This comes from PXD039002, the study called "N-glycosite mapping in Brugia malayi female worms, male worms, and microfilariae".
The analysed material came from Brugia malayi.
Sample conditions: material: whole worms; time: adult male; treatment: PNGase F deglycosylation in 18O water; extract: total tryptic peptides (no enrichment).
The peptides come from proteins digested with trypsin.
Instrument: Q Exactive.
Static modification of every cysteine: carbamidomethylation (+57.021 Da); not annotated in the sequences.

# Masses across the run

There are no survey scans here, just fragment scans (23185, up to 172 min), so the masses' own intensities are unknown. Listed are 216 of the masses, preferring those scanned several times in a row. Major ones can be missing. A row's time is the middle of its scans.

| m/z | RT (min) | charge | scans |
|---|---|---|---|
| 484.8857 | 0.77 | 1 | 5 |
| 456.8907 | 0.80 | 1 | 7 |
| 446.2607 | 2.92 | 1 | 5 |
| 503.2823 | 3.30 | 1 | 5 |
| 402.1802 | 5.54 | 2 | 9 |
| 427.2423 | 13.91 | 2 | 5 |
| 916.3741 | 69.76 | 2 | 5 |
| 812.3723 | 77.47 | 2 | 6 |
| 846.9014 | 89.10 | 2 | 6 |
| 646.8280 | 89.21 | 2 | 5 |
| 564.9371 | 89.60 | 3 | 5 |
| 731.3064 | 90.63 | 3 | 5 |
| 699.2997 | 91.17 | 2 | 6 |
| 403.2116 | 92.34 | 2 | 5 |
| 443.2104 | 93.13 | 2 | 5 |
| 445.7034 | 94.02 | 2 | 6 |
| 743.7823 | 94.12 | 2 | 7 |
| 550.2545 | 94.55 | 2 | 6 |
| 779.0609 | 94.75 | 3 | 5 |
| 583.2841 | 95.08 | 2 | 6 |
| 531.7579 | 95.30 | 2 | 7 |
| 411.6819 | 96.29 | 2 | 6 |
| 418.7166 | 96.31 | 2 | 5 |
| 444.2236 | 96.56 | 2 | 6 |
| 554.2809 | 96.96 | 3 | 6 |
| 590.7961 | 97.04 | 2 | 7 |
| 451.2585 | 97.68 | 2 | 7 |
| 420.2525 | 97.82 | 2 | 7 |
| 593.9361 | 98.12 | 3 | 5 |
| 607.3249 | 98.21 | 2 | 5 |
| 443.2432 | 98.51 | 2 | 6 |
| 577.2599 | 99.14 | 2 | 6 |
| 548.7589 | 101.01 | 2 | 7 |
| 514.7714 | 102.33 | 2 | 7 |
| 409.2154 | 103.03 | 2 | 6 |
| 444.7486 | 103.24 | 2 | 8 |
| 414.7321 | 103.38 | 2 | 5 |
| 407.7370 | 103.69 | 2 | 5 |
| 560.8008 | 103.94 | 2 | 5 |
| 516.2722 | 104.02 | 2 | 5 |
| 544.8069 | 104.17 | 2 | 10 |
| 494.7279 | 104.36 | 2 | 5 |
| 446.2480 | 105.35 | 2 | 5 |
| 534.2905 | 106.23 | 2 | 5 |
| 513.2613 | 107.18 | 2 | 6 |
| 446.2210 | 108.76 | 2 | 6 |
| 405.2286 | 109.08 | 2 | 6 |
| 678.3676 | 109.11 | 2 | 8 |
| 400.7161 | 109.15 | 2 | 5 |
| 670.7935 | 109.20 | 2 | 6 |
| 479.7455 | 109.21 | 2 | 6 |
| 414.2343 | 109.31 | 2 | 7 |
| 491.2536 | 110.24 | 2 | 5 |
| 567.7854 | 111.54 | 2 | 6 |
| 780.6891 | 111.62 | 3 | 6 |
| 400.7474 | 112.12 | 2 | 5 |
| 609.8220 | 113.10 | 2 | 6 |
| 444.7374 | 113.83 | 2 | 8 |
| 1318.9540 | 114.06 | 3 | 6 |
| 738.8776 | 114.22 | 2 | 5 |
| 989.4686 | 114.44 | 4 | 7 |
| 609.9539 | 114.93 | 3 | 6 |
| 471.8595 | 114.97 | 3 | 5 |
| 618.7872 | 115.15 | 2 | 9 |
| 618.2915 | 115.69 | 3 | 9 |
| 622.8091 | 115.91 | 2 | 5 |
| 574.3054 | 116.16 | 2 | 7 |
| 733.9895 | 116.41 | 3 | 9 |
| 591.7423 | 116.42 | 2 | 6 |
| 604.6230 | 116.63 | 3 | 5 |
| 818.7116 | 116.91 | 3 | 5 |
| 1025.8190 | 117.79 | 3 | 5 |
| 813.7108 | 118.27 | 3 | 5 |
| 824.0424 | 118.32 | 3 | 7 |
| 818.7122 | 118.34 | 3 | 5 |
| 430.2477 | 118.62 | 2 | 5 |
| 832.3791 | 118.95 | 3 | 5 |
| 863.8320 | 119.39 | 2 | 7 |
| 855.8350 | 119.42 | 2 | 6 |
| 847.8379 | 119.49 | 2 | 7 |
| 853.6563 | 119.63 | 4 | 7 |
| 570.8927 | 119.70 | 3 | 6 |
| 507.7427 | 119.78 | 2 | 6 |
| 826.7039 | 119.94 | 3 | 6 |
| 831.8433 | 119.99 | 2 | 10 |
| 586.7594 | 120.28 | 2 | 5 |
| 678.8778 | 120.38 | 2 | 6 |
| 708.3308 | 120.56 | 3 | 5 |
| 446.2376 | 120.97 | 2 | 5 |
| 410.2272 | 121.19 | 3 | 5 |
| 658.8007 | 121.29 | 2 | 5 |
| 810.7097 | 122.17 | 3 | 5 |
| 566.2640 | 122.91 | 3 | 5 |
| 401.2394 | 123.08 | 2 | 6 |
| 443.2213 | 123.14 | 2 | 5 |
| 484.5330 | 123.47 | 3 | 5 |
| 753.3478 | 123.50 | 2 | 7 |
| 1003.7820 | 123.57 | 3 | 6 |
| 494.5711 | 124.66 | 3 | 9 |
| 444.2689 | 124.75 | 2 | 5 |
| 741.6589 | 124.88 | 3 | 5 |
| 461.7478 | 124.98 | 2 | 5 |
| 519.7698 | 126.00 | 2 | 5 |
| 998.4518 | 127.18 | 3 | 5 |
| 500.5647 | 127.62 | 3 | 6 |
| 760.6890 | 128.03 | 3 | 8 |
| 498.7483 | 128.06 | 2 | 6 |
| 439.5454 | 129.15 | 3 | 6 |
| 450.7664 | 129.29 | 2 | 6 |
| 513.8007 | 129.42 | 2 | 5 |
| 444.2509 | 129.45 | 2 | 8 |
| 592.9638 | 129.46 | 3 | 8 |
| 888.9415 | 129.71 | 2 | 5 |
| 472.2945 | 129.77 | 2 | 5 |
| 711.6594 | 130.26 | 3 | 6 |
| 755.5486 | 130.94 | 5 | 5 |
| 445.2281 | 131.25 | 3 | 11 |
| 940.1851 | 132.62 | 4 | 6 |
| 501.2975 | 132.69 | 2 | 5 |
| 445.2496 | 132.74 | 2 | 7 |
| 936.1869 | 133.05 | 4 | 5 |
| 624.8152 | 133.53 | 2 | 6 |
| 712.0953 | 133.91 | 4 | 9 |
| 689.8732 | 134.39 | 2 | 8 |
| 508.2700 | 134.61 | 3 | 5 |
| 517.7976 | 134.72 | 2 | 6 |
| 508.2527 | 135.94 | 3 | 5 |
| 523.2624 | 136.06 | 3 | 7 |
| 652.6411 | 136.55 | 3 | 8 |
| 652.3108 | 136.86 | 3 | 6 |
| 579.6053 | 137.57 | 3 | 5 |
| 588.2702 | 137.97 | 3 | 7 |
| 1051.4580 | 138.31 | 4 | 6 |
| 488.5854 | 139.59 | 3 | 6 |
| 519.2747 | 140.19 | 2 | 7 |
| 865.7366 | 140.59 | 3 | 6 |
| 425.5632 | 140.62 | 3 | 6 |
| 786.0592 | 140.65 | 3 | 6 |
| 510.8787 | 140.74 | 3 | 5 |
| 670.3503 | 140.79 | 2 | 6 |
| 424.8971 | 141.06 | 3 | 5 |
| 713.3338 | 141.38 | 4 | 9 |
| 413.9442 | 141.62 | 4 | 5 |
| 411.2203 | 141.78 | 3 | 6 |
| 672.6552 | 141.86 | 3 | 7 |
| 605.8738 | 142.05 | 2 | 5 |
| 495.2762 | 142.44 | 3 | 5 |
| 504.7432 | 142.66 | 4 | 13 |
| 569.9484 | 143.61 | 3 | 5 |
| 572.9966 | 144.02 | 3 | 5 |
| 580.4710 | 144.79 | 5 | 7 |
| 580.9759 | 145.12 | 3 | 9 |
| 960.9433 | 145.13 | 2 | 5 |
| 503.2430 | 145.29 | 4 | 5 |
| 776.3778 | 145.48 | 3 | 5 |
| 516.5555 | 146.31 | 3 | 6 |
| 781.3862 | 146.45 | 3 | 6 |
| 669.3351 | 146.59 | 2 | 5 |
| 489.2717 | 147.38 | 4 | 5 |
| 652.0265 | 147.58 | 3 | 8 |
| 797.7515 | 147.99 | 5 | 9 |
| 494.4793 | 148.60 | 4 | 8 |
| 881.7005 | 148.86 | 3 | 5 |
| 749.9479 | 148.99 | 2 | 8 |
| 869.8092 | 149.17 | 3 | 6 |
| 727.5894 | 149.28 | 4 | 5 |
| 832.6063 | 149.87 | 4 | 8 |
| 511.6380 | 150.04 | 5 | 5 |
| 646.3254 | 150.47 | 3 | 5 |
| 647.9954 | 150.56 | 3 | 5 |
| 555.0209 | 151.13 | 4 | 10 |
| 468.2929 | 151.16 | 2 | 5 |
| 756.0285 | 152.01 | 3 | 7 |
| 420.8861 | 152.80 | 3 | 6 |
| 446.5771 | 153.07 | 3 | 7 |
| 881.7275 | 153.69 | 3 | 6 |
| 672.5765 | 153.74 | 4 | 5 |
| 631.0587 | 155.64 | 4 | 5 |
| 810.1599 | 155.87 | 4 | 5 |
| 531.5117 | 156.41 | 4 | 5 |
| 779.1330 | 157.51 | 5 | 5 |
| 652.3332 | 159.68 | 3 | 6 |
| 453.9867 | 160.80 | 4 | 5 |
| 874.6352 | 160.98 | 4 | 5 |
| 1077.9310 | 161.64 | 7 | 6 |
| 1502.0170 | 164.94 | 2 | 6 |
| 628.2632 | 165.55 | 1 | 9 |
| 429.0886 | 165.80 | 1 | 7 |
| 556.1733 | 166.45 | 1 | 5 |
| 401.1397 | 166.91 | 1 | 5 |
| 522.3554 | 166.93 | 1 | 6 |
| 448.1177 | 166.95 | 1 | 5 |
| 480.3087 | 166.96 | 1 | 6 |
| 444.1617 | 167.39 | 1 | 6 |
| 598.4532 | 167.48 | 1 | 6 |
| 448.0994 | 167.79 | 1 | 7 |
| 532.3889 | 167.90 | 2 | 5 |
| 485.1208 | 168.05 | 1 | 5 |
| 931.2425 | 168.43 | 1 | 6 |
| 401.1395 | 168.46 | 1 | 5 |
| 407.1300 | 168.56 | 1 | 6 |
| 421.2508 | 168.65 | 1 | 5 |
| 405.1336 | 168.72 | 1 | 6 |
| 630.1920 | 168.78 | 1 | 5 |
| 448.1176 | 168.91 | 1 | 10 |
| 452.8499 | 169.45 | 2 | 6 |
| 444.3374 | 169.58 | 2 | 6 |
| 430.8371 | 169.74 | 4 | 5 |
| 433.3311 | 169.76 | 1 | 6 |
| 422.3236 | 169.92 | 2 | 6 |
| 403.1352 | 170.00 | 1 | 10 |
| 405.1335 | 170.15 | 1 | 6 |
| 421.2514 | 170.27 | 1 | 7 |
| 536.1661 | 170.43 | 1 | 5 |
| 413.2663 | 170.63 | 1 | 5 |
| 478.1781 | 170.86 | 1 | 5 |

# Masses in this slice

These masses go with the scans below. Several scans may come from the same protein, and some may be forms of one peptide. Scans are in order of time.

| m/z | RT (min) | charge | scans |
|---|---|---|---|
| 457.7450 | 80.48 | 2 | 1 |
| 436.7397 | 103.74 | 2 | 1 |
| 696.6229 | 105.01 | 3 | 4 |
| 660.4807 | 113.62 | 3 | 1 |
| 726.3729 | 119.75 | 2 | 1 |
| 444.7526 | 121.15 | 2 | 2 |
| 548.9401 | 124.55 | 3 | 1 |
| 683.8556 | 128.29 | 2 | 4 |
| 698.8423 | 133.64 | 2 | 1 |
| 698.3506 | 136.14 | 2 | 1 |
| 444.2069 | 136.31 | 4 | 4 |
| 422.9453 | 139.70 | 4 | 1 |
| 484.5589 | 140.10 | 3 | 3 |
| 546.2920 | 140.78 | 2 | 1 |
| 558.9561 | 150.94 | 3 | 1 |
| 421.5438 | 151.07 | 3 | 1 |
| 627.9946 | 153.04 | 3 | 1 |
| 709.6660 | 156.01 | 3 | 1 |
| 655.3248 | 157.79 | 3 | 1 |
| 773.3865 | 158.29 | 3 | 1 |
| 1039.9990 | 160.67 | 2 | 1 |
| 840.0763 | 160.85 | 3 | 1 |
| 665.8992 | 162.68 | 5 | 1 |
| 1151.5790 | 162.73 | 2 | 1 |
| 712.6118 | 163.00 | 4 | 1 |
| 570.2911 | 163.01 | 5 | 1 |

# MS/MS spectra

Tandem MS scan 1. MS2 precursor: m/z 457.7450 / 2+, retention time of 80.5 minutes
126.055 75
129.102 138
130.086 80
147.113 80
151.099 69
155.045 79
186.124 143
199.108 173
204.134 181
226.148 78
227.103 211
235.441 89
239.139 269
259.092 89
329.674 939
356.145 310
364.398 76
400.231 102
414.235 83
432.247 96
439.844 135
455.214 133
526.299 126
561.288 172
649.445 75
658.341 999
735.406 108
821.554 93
Fragment matches: 147.113 y1, 204.134 y2, 432.247 y4, 561.288 y5, 658.341 y6, 329.674 y6++, 129.102 y1-H2O, 130.086 y1-NH3, 186.124 y2-H2O, 414.235 y4-H2O, 239.139 b2-H2O, 199.108 internal PE-CO, 227.103 internal PE, 259.092 internal EE, 356.145 internal PEE, 455.214 internal PEEV
Proposed peptide: [Acetyl]-TLPEEVGK
Assignment confidence: 0.99

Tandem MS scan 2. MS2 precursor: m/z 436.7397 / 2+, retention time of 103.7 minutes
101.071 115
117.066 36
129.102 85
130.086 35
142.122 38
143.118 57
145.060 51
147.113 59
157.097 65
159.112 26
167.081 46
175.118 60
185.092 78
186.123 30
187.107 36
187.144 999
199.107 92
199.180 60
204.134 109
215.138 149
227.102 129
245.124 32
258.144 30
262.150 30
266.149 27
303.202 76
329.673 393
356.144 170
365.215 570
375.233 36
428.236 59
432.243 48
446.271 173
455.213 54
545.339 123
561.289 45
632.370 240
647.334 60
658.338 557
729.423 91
Relative to scan 1, this peptide measures about 42.01 Da lighter. The peaks in common include that scan's y1, y2, y4, y5, y6 and y6++.
Fragment matches: 147.113 y1, 204.134 y2, 303.202 y3, 432.243 y4, 561.289 y5, 658.338 y6, 329.673 y6++, 215.138 b2, 129.102 y1-H2O, 130.086 y1-NH3, 186.123 y2-H2O, 187.107 y2-NH3, 187.144 a2, 157.097 internal VG, 199.107 internal PE-CO, 227.102 internal PE, 356.144 internal PEE, 455.213 internal PEEV
Proposed peptide: TLPEEVGK
Assignment confidence: 0.99

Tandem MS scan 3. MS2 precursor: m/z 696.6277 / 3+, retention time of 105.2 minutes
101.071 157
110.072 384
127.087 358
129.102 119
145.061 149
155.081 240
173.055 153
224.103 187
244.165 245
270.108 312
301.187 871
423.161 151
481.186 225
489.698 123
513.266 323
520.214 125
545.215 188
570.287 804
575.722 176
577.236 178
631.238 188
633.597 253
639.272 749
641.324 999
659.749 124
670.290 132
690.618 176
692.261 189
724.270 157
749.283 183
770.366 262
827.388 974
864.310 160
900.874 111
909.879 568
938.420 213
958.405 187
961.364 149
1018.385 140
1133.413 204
Fragment matches: -
Proposed peptide: unassigned

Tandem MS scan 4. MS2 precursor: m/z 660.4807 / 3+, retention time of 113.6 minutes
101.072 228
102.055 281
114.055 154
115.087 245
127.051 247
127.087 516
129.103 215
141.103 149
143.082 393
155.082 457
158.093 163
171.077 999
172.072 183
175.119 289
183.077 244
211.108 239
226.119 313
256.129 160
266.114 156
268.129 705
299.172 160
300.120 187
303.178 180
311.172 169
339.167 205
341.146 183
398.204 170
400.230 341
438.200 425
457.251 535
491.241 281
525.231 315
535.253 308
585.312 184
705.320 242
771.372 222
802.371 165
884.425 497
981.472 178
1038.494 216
Fragment matches: -
Proposed peptide: none found

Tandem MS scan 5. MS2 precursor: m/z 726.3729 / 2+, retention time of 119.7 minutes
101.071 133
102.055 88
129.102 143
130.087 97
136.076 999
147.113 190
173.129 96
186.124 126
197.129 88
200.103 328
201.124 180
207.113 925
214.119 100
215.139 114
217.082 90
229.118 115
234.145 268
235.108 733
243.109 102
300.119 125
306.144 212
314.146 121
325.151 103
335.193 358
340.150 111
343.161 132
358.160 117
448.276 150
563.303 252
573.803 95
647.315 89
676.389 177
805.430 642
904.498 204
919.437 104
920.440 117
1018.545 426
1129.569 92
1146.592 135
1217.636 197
Fragment matches: 147.113 y1, 234.145 y2, 335.193 y3, 448.276 y4, 563.303 y5, 676.389 y6, 805.430 y7, 904.498 y8, 1018.545 y9, 1146.592 y10, 573.803 y10++, 1217.636 y11, 235.108 b2, 306.144 b3, 647.315 b6, 129.102 y1-H2O, 130.087 y1-NH3, 1129.569 y10-NH3, 207.113 a2, 186.124 internal NV-CO, 197.129 internal IT-H2O, 200.103 internal AQ, 201.124 internal VE-CO, 214.119 internal NV, 215.139 internal IT, 229.118 internal VE, 243.109 internal QN, 314.146 internal AQN, 325.151 internal NVE-H2O, 340.150 internal EID-H2O, 343.161 internal NVE, 358.160 internal EID, 101.071 immonium Q, 102.055 immonium E, 136.076 immonium Y
Proposed peptide: AYAQNVEIDITSK
Assignment confidence: 0.99

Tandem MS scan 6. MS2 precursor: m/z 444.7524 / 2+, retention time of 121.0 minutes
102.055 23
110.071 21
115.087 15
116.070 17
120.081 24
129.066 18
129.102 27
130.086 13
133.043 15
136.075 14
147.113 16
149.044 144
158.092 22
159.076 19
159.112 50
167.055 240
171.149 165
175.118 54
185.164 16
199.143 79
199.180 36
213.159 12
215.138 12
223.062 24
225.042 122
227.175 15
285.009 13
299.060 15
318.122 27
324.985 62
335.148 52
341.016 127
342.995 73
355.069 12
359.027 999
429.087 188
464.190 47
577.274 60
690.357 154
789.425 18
Fragment matches: 175.118 y1, 335.148 y2, 464.190 y3, 577.274 y4, 690.357 y5, 789.425 y6, 199.143 b2, 158.092 y1-NH3, 318.122 y2-NH3, 171.149 a2, 102.055 immonium E, 133.043 immonium C(cam)
Proposed peptide: VVLIECR
Assignment confidence: 0.99

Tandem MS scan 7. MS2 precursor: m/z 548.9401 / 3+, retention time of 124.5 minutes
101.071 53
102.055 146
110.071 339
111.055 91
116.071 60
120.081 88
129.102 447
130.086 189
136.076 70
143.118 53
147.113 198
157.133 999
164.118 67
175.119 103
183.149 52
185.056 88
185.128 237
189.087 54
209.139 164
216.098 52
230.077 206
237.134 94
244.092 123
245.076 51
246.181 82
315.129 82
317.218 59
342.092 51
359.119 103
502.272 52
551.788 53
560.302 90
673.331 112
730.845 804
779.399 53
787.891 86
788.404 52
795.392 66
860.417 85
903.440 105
Fragment matches: 147.113 y1, 246.181 y2, 317.218 y3, 560.302 y5, 903.440 y8, 551.788 y10++, 673.331 y12++, 730.845 y13++, 185.128 b2, 129.102 y1-H2O, 130.086 y1-NH3, 157.133 a2, 216.098 internal NE-CO, 230.077 internal DN, 244.092 internal NE, 245.076 internal DE, 315.129 internal NEA, 359.119 internal DNE, 102.055 immonium E
Proposed peptide: AIDNEAKDEVNEAVK
Assignment confidence: 0.99

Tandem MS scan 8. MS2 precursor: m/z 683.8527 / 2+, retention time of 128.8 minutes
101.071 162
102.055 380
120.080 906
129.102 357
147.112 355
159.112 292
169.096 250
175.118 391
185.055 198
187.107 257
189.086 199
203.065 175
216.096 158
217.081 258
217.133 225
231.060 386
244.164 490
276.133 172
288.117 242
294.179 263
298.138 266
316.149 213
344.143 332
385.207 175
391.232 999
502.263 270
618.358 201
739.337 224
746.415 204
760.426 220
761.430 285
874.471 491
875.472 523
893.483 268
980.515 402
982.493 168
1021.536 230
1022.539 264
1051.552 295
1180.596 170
Fragment matches: 147.112 y1, 294.179 y2, 391.232 y3, 618.358 y5, 746.415 y6, 893.483 y7, 980.515 y8, 1051.552 y9, 1180.596 y10, 187.107 b2, 316.149 b3, 129.102 y1-H2O, 502.263 y4-NH3, 169.096 b2-H2O, 298.138 b3-H2O, 159.112 a2, 189.086 internal SE-CO, 217.081 internal SE, 276.133 internal FQ, 288.117 internal SEA, 101.071 immonium Q, 102.055 immonium E, 120.080 immonium F
Proposed peptide: VSEASFQVQPFK
Assignment confidence: 0.99

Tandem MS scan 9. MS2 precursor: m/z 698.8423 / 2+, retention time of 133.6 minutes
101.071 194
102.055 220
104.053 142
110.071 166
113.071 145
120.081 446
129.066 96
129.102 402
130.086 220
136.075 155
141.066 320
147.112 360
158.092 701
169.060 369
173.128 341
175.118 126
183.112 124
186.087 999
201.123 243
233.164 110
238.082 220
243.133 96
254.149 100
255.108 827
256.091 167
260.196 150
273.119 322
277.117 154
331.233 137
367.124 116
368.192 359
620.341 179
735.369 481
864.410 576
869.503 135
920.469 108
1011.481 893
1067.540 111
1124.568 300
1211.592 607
Fragment matches: 147.112 y1, 260.196 y2, 331.233 y3, 620.341 y6, 735.369 y7, 368.192 y7++, 864.410 y8, 1011.481 y9, 1124.568 y10, 1211.592 y11, 186.087 b2, 273.119 b3, 129.102 y1-H2O, 130.086 y1-NH3, 169.060 b2-NH3, 255.108 b3-H2O, 256.091 b3-NH3, 158.092 a2, 173.128 internal SL-CO, 183.112 internal SL-H2O, 201.123 internal SL, 277.117 internal FE, 102.055 immonium E, 104.053 immonium M, 120.081 immonium F
Proposed peptide: NASLFEN[Deamidated]GTMALK
Assignment confidence: 0.98

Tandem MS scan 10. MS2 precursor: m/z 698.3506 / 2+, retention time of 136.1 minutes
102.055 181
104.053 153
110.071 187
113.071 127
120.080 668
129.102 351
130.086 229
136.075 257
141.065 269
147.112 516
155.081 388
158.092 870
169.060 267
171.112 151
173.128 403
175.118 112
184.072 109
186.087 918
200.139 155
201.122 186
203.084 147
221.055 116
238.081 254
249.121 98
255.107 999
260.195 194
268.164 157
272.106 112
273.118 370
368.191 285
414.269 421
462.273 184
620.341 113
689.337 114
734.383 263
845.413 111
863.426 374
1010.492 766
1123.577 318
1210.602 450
Compared with scan 9, the neutral mass is about 0.98 Da lighter. The peaks in common include that scan's b2, b3, y1, y2 and y6. Moved by the same mass: that scan's y7 to 734.383, y8 to 863.426, y9 to 1010.492, y10 to 1123.577, y11 to 1210.602.
Fragment matches: 147.112 y1, 260.195 y2, 462.273 y4, 620.341 y6, 734.383 y7, 863.426 y8, 1010.492 y9, 1123.577 y10, 1210.602 y11, 186.087 b2, 273.118 b3, 129.102 y1-H2O, 130.086 y1-NH3, 845.413 y8-H2O, 169.060 b2-NH3, 255.107 b3-H2O, 368.191 b4-H2O, 158.092 a2, 689.337 prec-H2O++, 173.128 internal SL-CO, 201.122 internal SL, 203.084 internal MA, 102.055 immonium E, 104.053 immonium M, 120.080 immonium F
Proposed peptide: NASLFENGTMALK
Assignment confidence: 0.99

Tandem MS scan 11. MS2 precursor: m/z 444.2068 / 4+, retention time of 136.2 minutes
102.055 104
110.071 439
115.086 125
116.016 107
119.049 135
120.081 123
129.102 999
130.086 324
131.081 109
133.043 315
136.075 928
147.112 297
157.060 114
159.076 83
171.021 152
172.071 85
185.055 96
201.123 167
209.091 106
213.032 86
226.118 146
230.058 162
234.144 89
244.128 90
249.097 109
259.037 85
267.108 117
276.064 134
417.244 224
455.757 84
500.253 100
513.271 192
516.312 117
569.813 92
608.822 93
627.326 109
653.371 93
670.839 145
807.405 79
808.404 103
Fragment matches: 147.112 y1, 417.244 y4, 516.312 y5, 653.371 y6, 455.757 y8++, 513.271 y9++, 569.813 y10++, 627.326 y11++, 670.839 y12++, 500.253 y14+++, 276.064 b2, 129.102 y1-H2O, 130.086 y1-NH3, 133.043 a1, 102.055 immonium E, 110.071 immonium H
Proposed peptide: CDGTSDIDKEHVGNVK
Assignment confidence: 0.99

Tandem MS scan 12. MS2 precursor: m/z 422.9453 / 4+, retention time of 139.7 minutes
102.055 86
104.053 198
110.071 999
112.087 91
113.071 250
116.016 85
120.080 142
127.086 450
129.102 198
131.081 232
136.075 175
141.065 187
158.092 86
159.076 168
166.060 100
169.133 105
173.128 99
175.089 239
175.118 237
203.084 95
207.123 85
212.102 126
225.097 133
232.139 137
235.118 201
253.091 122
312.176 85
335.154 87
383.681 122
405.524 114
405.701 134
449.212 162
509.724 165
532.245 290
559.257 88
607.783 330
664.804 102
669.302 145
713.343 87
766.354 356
Fragment matches: -
Proposed peptide: unknown

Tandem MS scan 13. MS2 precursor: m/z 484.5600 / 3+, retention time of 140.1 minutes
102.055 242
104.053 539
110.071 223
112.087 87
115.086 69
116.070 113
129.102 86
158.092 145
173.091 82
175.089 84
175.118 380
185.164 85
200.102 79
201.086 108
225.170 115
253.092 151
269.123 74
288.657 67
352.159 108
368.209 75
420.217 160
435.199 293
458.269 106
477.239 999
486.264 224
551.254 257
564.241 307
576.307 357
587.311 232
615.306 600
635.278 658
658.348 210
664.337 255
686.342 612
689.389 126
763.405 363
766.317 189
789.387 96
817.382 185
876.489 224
Fragment matches: 175.118 y1, 435.199 y3, 564.241 y4, 635.278 y5, 766.317 y6, 486.264 b4, 615.306 b5, 686.342 b6, 817.382 b7, 158.092 y1-NH3, 458.269 a4, 587.311 a5, 658.348 a6, 789.387 a7, 173.091 internal EA-CO, 201.086 internal EA, 102.055 immonium E, 104.053 immonium M, 112.087 immonium R-NH3
Proposed peptide: RLSEEAMAEMER
Assignment confidence: 0.99

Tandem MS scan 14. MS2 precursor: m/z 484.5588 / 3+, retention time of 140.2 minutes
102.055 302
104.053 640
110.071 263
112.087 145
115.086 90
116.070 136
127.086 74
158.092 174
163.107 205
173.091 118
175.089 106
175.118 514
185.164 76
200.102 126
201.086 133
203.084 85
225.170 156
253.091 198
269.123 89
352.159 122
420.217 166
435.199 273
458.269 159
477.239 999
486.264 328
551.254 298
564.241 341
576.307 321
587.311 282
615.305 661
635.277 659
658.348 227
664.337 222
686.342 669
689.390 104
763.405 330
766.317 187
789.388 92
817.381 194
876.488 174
Same precursor as scan 13 and at about the same time. The peaks in common include that scan's b5, b6, b7, y1, y3, y4, y5 and y6.
Fragment matches: 175.118 y1, 435.199 y3, 564.241 y4, 635.277 y5, 766.317 y6, 486.264 b4, 615.305 b5, 686.342 b6, 817.381 b7, 158.092 y1-NH3, 127.086 b2-NH3++, 458.269 a4, 587.311 a5, 658.348 a6, 789.388 a7, 173.091 internal EA-CO, 175.089 internal AM-CO, 201.086 internal EA, 203.084 internal AM, 102.055 immonium E, 104.053 immonium M, 112.087 immonium R-NH3
Proposed peptide: RLSEEAMAEMER
Assignment confidence: 0.99

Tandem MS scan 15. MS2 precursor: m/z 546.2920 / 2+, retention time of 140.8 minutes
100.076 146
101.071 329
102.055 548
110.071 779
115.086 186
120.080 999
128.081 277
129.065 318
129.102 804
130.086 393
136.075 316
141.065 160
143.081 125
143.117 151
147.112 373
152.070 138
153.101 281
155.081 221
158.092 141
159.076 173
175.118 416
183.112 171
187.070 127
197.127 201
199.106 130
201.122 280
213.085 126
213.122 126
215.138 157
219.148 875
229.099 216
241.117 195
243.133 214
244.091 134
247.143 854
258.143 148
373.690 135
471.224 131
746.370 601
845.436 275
Fragment matches: 147.112 y1, 746.370 y6, 373.690 y6++, 845.436 y7, 247.143 b2, 129.102 y1-H2O, 130.086 y1-NH3, 258.143 y2-H2O, 219.148 a2, 471.224 internal PMLE, 102.055 immonium E, 120.080 immonium F
Proposed peptide: VFVPMLEEK
Assignment confidence: 0.90

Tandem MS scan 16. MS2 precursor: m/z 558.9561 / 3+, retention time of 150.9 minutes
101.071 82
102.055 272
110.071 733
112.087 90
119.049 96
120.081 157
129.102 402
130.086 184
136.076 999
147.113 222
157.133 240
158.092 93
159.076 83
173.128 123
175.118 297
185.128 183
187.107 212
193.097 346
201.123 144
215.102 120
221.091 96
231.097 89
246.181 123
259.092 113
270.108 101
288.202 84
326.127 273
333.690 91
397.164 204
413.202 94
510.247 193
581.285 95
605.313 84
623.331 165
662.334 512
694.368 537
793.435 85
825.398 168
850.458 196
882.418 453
Fragment matches: 147.113 y1, 246.181 y2, 605.313 y5, 662.334 y6, 825.398 y7, 413.202 y7++, 882.418 y8, 326.127 b3, 397.164 b4, 510.247 b5, 623.331 b6, 694.368 b7, 793.435 b8, 850.458 b9, 129.102 y1-H2O, 130.086 y1-NH3, 157.133 internal AL-CO, 159.076 internal GT, 185.128 internal AL, 193.097 internal GY-CO, 221.091 internal GY, 231.097 internal TE, 259.092 internal EE, 102.055 immonium E, 110.071 immonium H, 136.076 immonium Y
Proposed peptide: MGHALLAVGYGTEEVK
Assignment confidence: 0.99

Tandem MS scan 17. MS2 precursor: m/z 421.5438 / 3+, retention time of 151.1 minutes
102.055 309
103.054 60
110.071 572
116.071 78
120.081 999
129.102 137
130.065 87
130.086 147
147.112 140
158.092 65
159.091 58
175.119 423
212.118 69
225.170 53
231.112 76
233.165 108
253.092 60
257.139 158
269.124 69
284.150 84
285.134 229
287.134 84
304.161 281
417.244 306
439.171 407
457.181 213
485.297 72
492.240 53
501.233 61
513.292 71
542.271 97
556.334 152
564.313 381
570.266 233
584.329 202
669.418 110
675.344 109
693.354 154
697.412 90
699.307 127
Fragment matches: -
Proposed peptide: unassigned

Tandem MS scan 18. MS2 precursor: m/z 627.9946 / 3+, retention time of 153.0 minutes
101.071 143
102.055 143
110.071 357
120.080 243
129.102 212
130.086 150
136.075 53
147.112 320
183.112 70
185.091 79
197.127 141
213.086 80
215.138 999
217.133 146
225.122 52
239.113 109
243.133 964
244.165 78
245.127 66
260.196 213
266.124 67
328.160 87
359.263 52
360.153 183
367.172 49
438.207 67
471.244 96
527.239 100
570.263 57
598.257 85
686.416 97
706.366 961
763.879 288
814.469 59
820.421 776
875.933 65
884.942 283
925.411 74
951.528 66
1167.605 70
Fragment matches: 147.112 y1, 260.196 y2, 359.263 y3, 244.165 y4++, 686.416 y6, 814.469 y7, 951.528 y8, 1167.605 y10, 706.366 y12++, 763.879 y13++, 820.421 y14++, 884.942 y15++, 243.133 b2, 471.244 b4, 129.102 y1-H2O, 130.086 y1-NH3, 875.933 y15-H2O++, 225.122 b2-H2O, 215.138 a2, 185.091 internal DP-CO, 213.086 internal DP, 217.133 internal PF-CO, 239.113 internal TH, 245.127 internal PF, 266.124 internal HQ, 328.160 internal QAQ, 360.153 internal DPF, 367.172 internal THQ, 438.207 internal THQA, 598.257 internal PFDTH, 101.071 immonium Q, 102.055 immonium E, 110.071 immonium H, 120.080 immonium F
Proposed peptide: IELDPFDTHQAQQVLK
Assignment confidence: 0.99

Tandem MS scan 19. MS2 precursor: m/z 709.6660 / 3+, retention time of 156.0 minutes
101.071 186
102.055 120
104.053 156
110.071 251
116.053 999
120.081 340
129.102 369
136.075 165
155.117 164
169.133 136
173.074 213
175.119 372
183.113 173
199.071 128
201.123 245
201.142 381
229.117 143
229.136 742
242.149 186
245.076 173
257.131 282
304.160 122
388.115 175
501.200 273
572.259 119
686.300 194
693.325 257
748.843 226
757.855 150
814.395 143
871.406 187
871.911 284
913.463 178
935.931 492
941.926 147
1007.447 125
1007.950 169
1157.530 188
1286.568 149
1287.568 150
Fragment matches: -
Proposed peptide: unknown

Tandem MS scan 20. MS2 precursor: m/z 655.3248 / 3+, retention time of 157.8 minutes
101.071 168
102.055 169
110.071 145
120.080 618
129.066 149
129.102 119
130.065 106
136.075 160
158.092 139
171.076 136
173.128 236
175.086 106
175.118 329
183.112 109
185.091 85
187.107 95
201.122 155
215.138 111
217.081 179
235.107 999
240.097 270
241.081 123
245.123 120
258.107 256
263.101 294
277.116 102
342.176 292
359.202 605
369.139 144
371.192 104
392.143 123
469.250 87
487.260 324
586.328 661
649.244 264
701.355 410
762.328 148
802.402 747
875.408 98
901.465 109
Fragment matches: 175.118 y1, 359.202 y3, 487.260 y4, 586.328 y5, 701.355 y6, 802.402 y7, 901.465 y8, 263.101 b2, 392.143 b3, 649.244 b5, 762.328 b6, 875.408 b7, 158.092 y1-NH3, 245.123 y2-NH3, 342.176 y3-NH3, 469.250 y4-H2O, 235.107 a2, 173.128 internal LS-CO, 183.112 internal LS-H2O, 185.091 internal PS, 201.122 internal LS, 217.081 internal TD, 240.097 internal EQ-H2O, 258.107 internal EQ, 277.116 internal FE, 371.192 internal QEL, 101.071 immonium Q, 102.055 immonium E, 120.080 immonium F
Proposed peptide: DFEQELLSTVTDVQPSR
Assignment confidence: 0.99

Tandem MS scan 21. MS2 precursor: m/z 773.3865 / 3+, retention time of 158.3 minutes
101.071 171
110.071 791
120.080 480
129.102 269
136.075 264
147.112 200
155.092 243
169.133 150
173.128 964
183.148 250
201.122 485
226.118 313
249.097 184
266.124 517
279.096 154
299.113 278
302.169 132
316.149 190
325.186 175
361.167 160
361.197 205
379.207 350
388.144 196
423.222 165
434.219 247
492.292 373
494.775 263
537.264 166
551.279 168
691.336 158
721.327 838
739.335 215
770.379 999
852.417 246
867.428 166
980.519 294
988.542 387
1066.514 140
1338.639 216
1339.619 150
Fragment matches: 147.112 y1, 423.222 y3, 537.264 y4, 739.335 y5, 852.417 y6, 1066.514 y8, 266.124 b2, 379.207 b3, 492.292 b4, 770.379 b6, 867.428 b7, 434.219 b7++, 980.519 b8, 129.102 y1-H2O, 721.327 y5-H2O, 361.167 y5-H2O++, 249.097 b2-NH3, 361.197 b3-H2O, 279.096 internal YD, 388.144 internal GTND, 101.071 immonium Q, 110.071 immonium H, 120.080 immonium F, 136.075 immonium Y
Proposed peptide: HQLIYDPIGTNDVIW[Oxidation]NFEK
Assignment confidence: 0.90

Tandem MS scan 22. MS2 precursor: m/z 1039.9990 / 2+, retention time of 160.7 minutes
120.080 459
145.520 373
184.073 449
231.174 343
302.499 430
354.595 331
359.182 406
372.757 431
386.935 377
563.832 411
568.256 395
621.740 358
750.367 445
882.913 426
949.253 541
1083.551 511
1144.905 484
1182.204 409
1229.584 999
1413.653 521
Fragment matches: -
Proposed peptide: not identified

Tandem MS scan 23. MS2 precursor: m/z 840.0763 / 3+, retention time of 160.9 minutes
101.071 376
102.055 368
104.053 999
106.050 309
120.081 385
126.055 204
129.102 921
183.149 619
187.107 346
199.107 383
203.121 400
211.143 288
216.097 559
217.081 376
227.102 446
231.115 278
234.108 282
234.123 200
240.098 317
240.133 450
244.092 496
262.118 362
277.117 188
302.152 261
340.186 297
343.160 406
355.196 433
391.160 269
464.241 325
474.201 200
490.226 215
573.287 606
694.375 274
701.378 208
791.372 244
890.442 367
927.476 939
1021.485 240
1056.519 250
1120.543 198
Fragment matches: 106.050 y1, 234.108 y2, 573.287 y5, 701.378 y6, 927.476 y8, 464.241 y8++, 1056.519 y9, 302.152 b3, 791.372 b7, 890.442 b8, 1021.485 b9, 1120.543 b10, 216.097 y2-H2O, 217.081 y2-NH3, 183.149 internal PI-CO, 199.107 internal EP-CO, 203.121 internal MV-CO, 211.143 internal PI, 227.102 internal EP, 231.115 internal MV, 234.123 internal NF-CO, 244.092 internal QD, 262.118 internal NF, 277.117 internal FE, 340.186 internal PIE, 343.160 internal VQD, 355.196 internal PEK, 391.160 internal NFE, 474.201 internal MVQD, 490.226 internal VNFE, 694.375 internal PEKPIE, 101.071 immonium Q, 102.055 immonium E, 104.053 immonium M, 120.081 immonium F
Proposed peptide: LGMVNFEVMVQDVEPEKPIEQS
Assignment confidence: 0.99

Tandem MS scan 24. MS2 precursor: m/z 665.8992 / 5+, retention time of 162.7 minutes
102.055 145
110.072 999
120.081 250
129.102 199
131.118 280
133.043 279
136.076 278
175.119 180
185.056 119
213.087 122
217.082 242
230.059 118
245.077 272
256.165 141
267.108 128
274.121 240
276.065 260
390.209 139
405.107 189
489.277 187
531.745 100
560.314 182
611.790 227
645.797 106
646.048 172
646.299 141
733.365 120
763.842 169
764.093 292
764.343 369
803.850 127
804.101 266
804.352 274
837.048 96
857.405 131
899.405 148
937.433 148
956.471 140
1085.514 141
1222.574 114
Fragment matches: 175.119 y1, 390.209 y3, 489.277 y4, 560.314 y5, 857.405 y7, 956.471 y8, 1085.514 y9, 1222.574 y10, 611.790 y10++, 837.048 y21+++, 274.121 b2, 405.107 internal CDE, 102.055 immonium E, 110.072 immonium H, 133.043 immonium C(cam), 136.076 immonium Y
Proposed peptide: ICDELDAPSHCTADYEIIHEVCHAVSQR
Assignment confidence: 0.90

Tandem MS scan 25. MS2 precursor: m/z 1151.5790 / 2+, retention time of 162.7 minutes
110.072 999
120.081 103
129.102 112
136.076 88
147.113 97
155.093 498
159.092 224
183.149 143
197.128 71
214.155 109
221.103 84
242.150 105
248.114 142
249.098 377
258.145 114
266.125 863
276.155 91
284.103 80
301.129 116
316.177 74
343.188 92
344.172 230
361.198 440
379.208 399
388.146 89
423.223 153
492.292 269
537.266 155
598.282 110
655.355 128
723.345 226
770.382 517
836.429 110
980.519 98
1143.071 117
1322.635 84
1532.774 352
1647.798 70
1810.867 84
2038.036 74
Relative to scan 21, the neutral mass is about 15.99 Da lighter. The peaks in common include scan 21's b2, b3, b4, b6, b8, y1, y3 and y4. Shifted by that mass: that scan's y5 to 723.345, y6 to 836.429.
Fragment matches: 147.113 y1, 276.155 y2, 423.223 y3, 537.266 y4, 723.345 y5, 836.429 y6, 1322.635 y11, 1532.774 y13, 1647.798 y14, 1810.867 y15, 266.125 b2, 379.208 b3, 492.292 b4, 655.355 b5, 770.382 b6, 980.519 b8, 129.102 y1-H2O, 258.145 y2-H2O, 248.114 b2-H2O, 249.098 b2-NH3, 361.198 b3-H2O, 1143.071 prec-NH3++, 214.155 internal QL-CO, 242.150 internal QL, 301.129 internal WN, 388.146 internal GTND, 598.282 internal PIGTND, 110.072 immonium H, 120.081 immonium F, 136.076 immonium Y, 159.092 immonium W
Proposed peptide: HQLIYDPIGTNDVIWNFEK
Assignment confidence: 0.99

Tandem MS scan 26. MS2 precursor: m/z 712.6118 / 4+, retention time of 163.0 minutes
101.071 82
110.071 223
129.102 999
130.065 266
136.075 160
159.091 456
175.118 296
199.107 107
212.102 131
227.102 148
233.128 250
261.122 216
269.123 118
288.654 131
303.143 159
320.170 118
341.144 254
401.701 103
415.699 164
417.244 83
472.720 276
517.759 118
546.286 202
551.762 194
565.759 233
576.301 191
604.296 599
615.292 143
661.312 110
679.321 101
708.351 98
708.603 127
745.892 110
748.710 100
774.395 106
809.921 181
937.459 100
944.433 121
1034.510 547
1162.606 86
Fragment matches: 175.118 y1, 417.244 y3, 546.286 y4, 661.312 y5, 774.395 y6, 937.459 y7, 1034.510 y8, 517.759 y8++, 1162.606 y9, 745.892 y13++, 809.921 y14++, 748.710 y19+++, 320.170 b2, 604.296 b4, 415.699 b6++, 944.433 b7, 472.720 b7++, 565.759 b8++, 615.292 b9++, 679.321 b10++, 303.143 b2-NH3, 576.301 a4, 708.351 prec-NH3++++, 199.107 internal PE-CO, 227.102 internal PE, 233.128 internal PY-CO, 261.122 internal PY, 341.144 internal PEN, 101.071 immonium Q, 110.071 immonium H, 136.075 immonium Y, 159.091 immonium W, 708.603 prec-NH3++++ isotope
Proposed peptide: YRFHPENWVQGTAVKPYIDELER
Assignment confidence: 0.99

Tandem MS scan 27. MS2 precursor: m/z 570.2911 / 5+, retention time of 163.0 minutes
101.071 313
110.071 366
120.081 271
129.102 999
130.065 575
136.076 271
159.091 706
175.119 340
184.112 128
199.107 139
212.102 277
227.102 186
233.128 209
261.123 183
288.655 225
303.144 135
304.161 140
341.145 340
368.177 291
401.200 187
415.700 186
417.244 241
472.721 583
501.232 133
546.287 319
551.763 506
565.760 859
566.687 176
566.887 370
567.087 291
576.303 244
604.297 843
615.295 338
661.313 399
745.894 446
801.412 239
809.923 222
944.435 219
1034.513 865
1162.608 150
The same neutral mass as scan 26, at another charge and at about the same time. The peaks in common include that scan's y1, y3, y4, y5, y8, y9, y13++ and y14++.
Fragment matches: 175.119 y1, 304.161 y2, 417.244 y3, 546.287 y4, 661.313 y5, 1034.513 y8, 1162.608 y9, 745.894 y13++, 809.923 y14++, 604.297 b4, 415.700 b6++, 944.435 b7, 472.721 b7++, 565.760 b8++, 615.295 b9++, 801.412 y14-NH3++, 303.144 b2-NH3, 576.303 a4, 566.687 prec-H2O^5, 566.887 prec-NH3^5, 199.107 internal PE-CO, 227.102 internal PE, 233.128 internal PY-CO, 261.123 internal PY, 341.145 internal PEN, 101.071 immonium Q, 110.071 immonium H, 120.081 immonium F, 136.076 immonium Y, 159.091 immonium W, 567.087 prec-NH3^5 isotope
Proposed peptide: YRFHPENWVQGTAVKPYIDELER
Assignment confidence: 0.99

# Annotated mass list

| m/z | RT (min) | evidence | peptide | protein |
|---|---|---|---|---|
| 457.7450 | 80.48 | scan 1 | [Acetyl]-TLPEEVGK | hexokinase (A0A1I9G0N7) |
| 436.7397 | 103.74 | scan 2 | TLPEEVGK | hexokinase (A0A1I9G0N7) |
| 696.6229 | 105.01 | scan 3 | unassigned | - |
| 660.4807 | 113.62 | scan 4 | unassigned | - |
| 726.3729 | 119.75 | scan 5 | AYAQNVEIDITSK | Bm4435 (A0A4E9EYK4) |
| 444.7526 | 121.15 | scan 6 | VVLIECR | Bm4435 (A0A4E9EYK4) |
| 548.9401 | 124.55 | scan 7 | AIDNEAKDEVNEAVK | bma-pdha-1.1 |
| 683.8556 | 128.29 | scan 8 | VSEASFQVQPFK | bma-pdha-1.1 |
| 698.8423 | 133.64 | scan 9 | NASLFEN[Deamidated]GTMALK | Bm8151 (A0A0K0JUX5) |
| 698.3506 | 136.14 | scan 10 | NASLFENGTMALK | Bm8151 (A0A0K0JUX5) |
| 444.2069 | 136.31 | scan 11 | CDGTSDIDKEHVGNVK | Bm4435 (A0A4E9EYK4) |
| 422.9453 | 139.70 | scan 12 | unassigned | - |
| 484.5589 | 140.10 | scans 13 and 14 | RLSEEAMAEMER | Bm8151 (A0A0K0JUX5) |
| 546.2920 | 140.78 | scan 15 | VFVPMLEEK | Bm5748 (A0A0H5SBU6) |
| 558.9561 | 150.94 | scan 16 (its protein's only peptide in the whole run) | MGHALLAVGYGTEEVK | Bma-cpl-1.1 (rests on one peptide) |
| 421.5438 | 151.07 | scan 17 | unassigned | - |
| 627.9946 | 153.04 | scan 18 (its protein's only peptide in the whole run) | IELDPFDTHQAQQVLK | Bma-dab-1 (rests on one peptide) |
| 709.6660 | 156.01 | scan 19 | unassigned | - |
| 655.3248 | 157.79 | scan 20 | DFEQELLSTVTDVQPSR | Bm5748 (A0A0H5SBU6) |
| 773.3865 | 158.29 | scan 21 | HQLIYDPIGTNDVIW[Oxidation]NFEK | Cuticular glutathione peroxidase (P67877) |
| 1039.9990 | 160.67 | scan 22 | unassigned | - |
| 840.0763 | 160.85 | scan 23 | LGMVNFEVMVQDVEPEKPIEQS | Bm4435 (A0A4E9EYK4) |
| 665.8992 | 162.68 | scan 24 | ICDELDAPSHCTADYEIIHEVCHAVSQR | hexokinase (A0A1I9G0N7) |
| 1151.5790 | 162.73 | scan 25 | HQLIYDPIGTNDVIWNFEK | Cuticular glutathione peroxidase (P67877) |
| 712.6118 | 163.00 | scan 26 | YRFHPENWVQGTAVKPYIDELER | Cuticular glutathione peroxidase (P67877) |
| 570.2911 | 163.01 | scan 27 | YRFHPENWVQGTAVKPYIDELER | Cuticular glutathione peroxidase (P67877) |

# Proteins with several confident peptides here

- Scans 1, 2 and 24: 2 peptides of hexokinase (Bm7152, A0A1I9G0N7). These scans cover residues 50-57 and 393-420 of its 1181 residues.
- Scans 5, 6, 11 and 23: 4 peptides of Bm4435 (Bm4435, A0A4E9EYK4). These scans cover residues 239-254 and 291-332 of its 333 residues.
- Scans 7 and 8: 2 peptides of pyruvate dehydrogenase (acetyl-transferring) (bma-pdha-1.1, A0A0K0IQJ7). These scans cover residues 27-38 and 334-348 of its 397 residues.
- Scans 9, 10, 13 and 14: 2 peptides of Bm8151 (Bm8151, A0A0K0JUX5). These scans cover residues 71-95 of its 97 residues.
- Scans 15 and 20: 2 peptides of Bm5748 (Bm5748, A0A0H5SBU6). These scans cover residues 683-691 and 787-803 of its 1203 residues.
- Scans 21, 25, 26 and 27: 2 peptides of Cuticular glutathione peroxidase (P67877). These scans cover residues 170-188 and 199-221 of its 223 residues.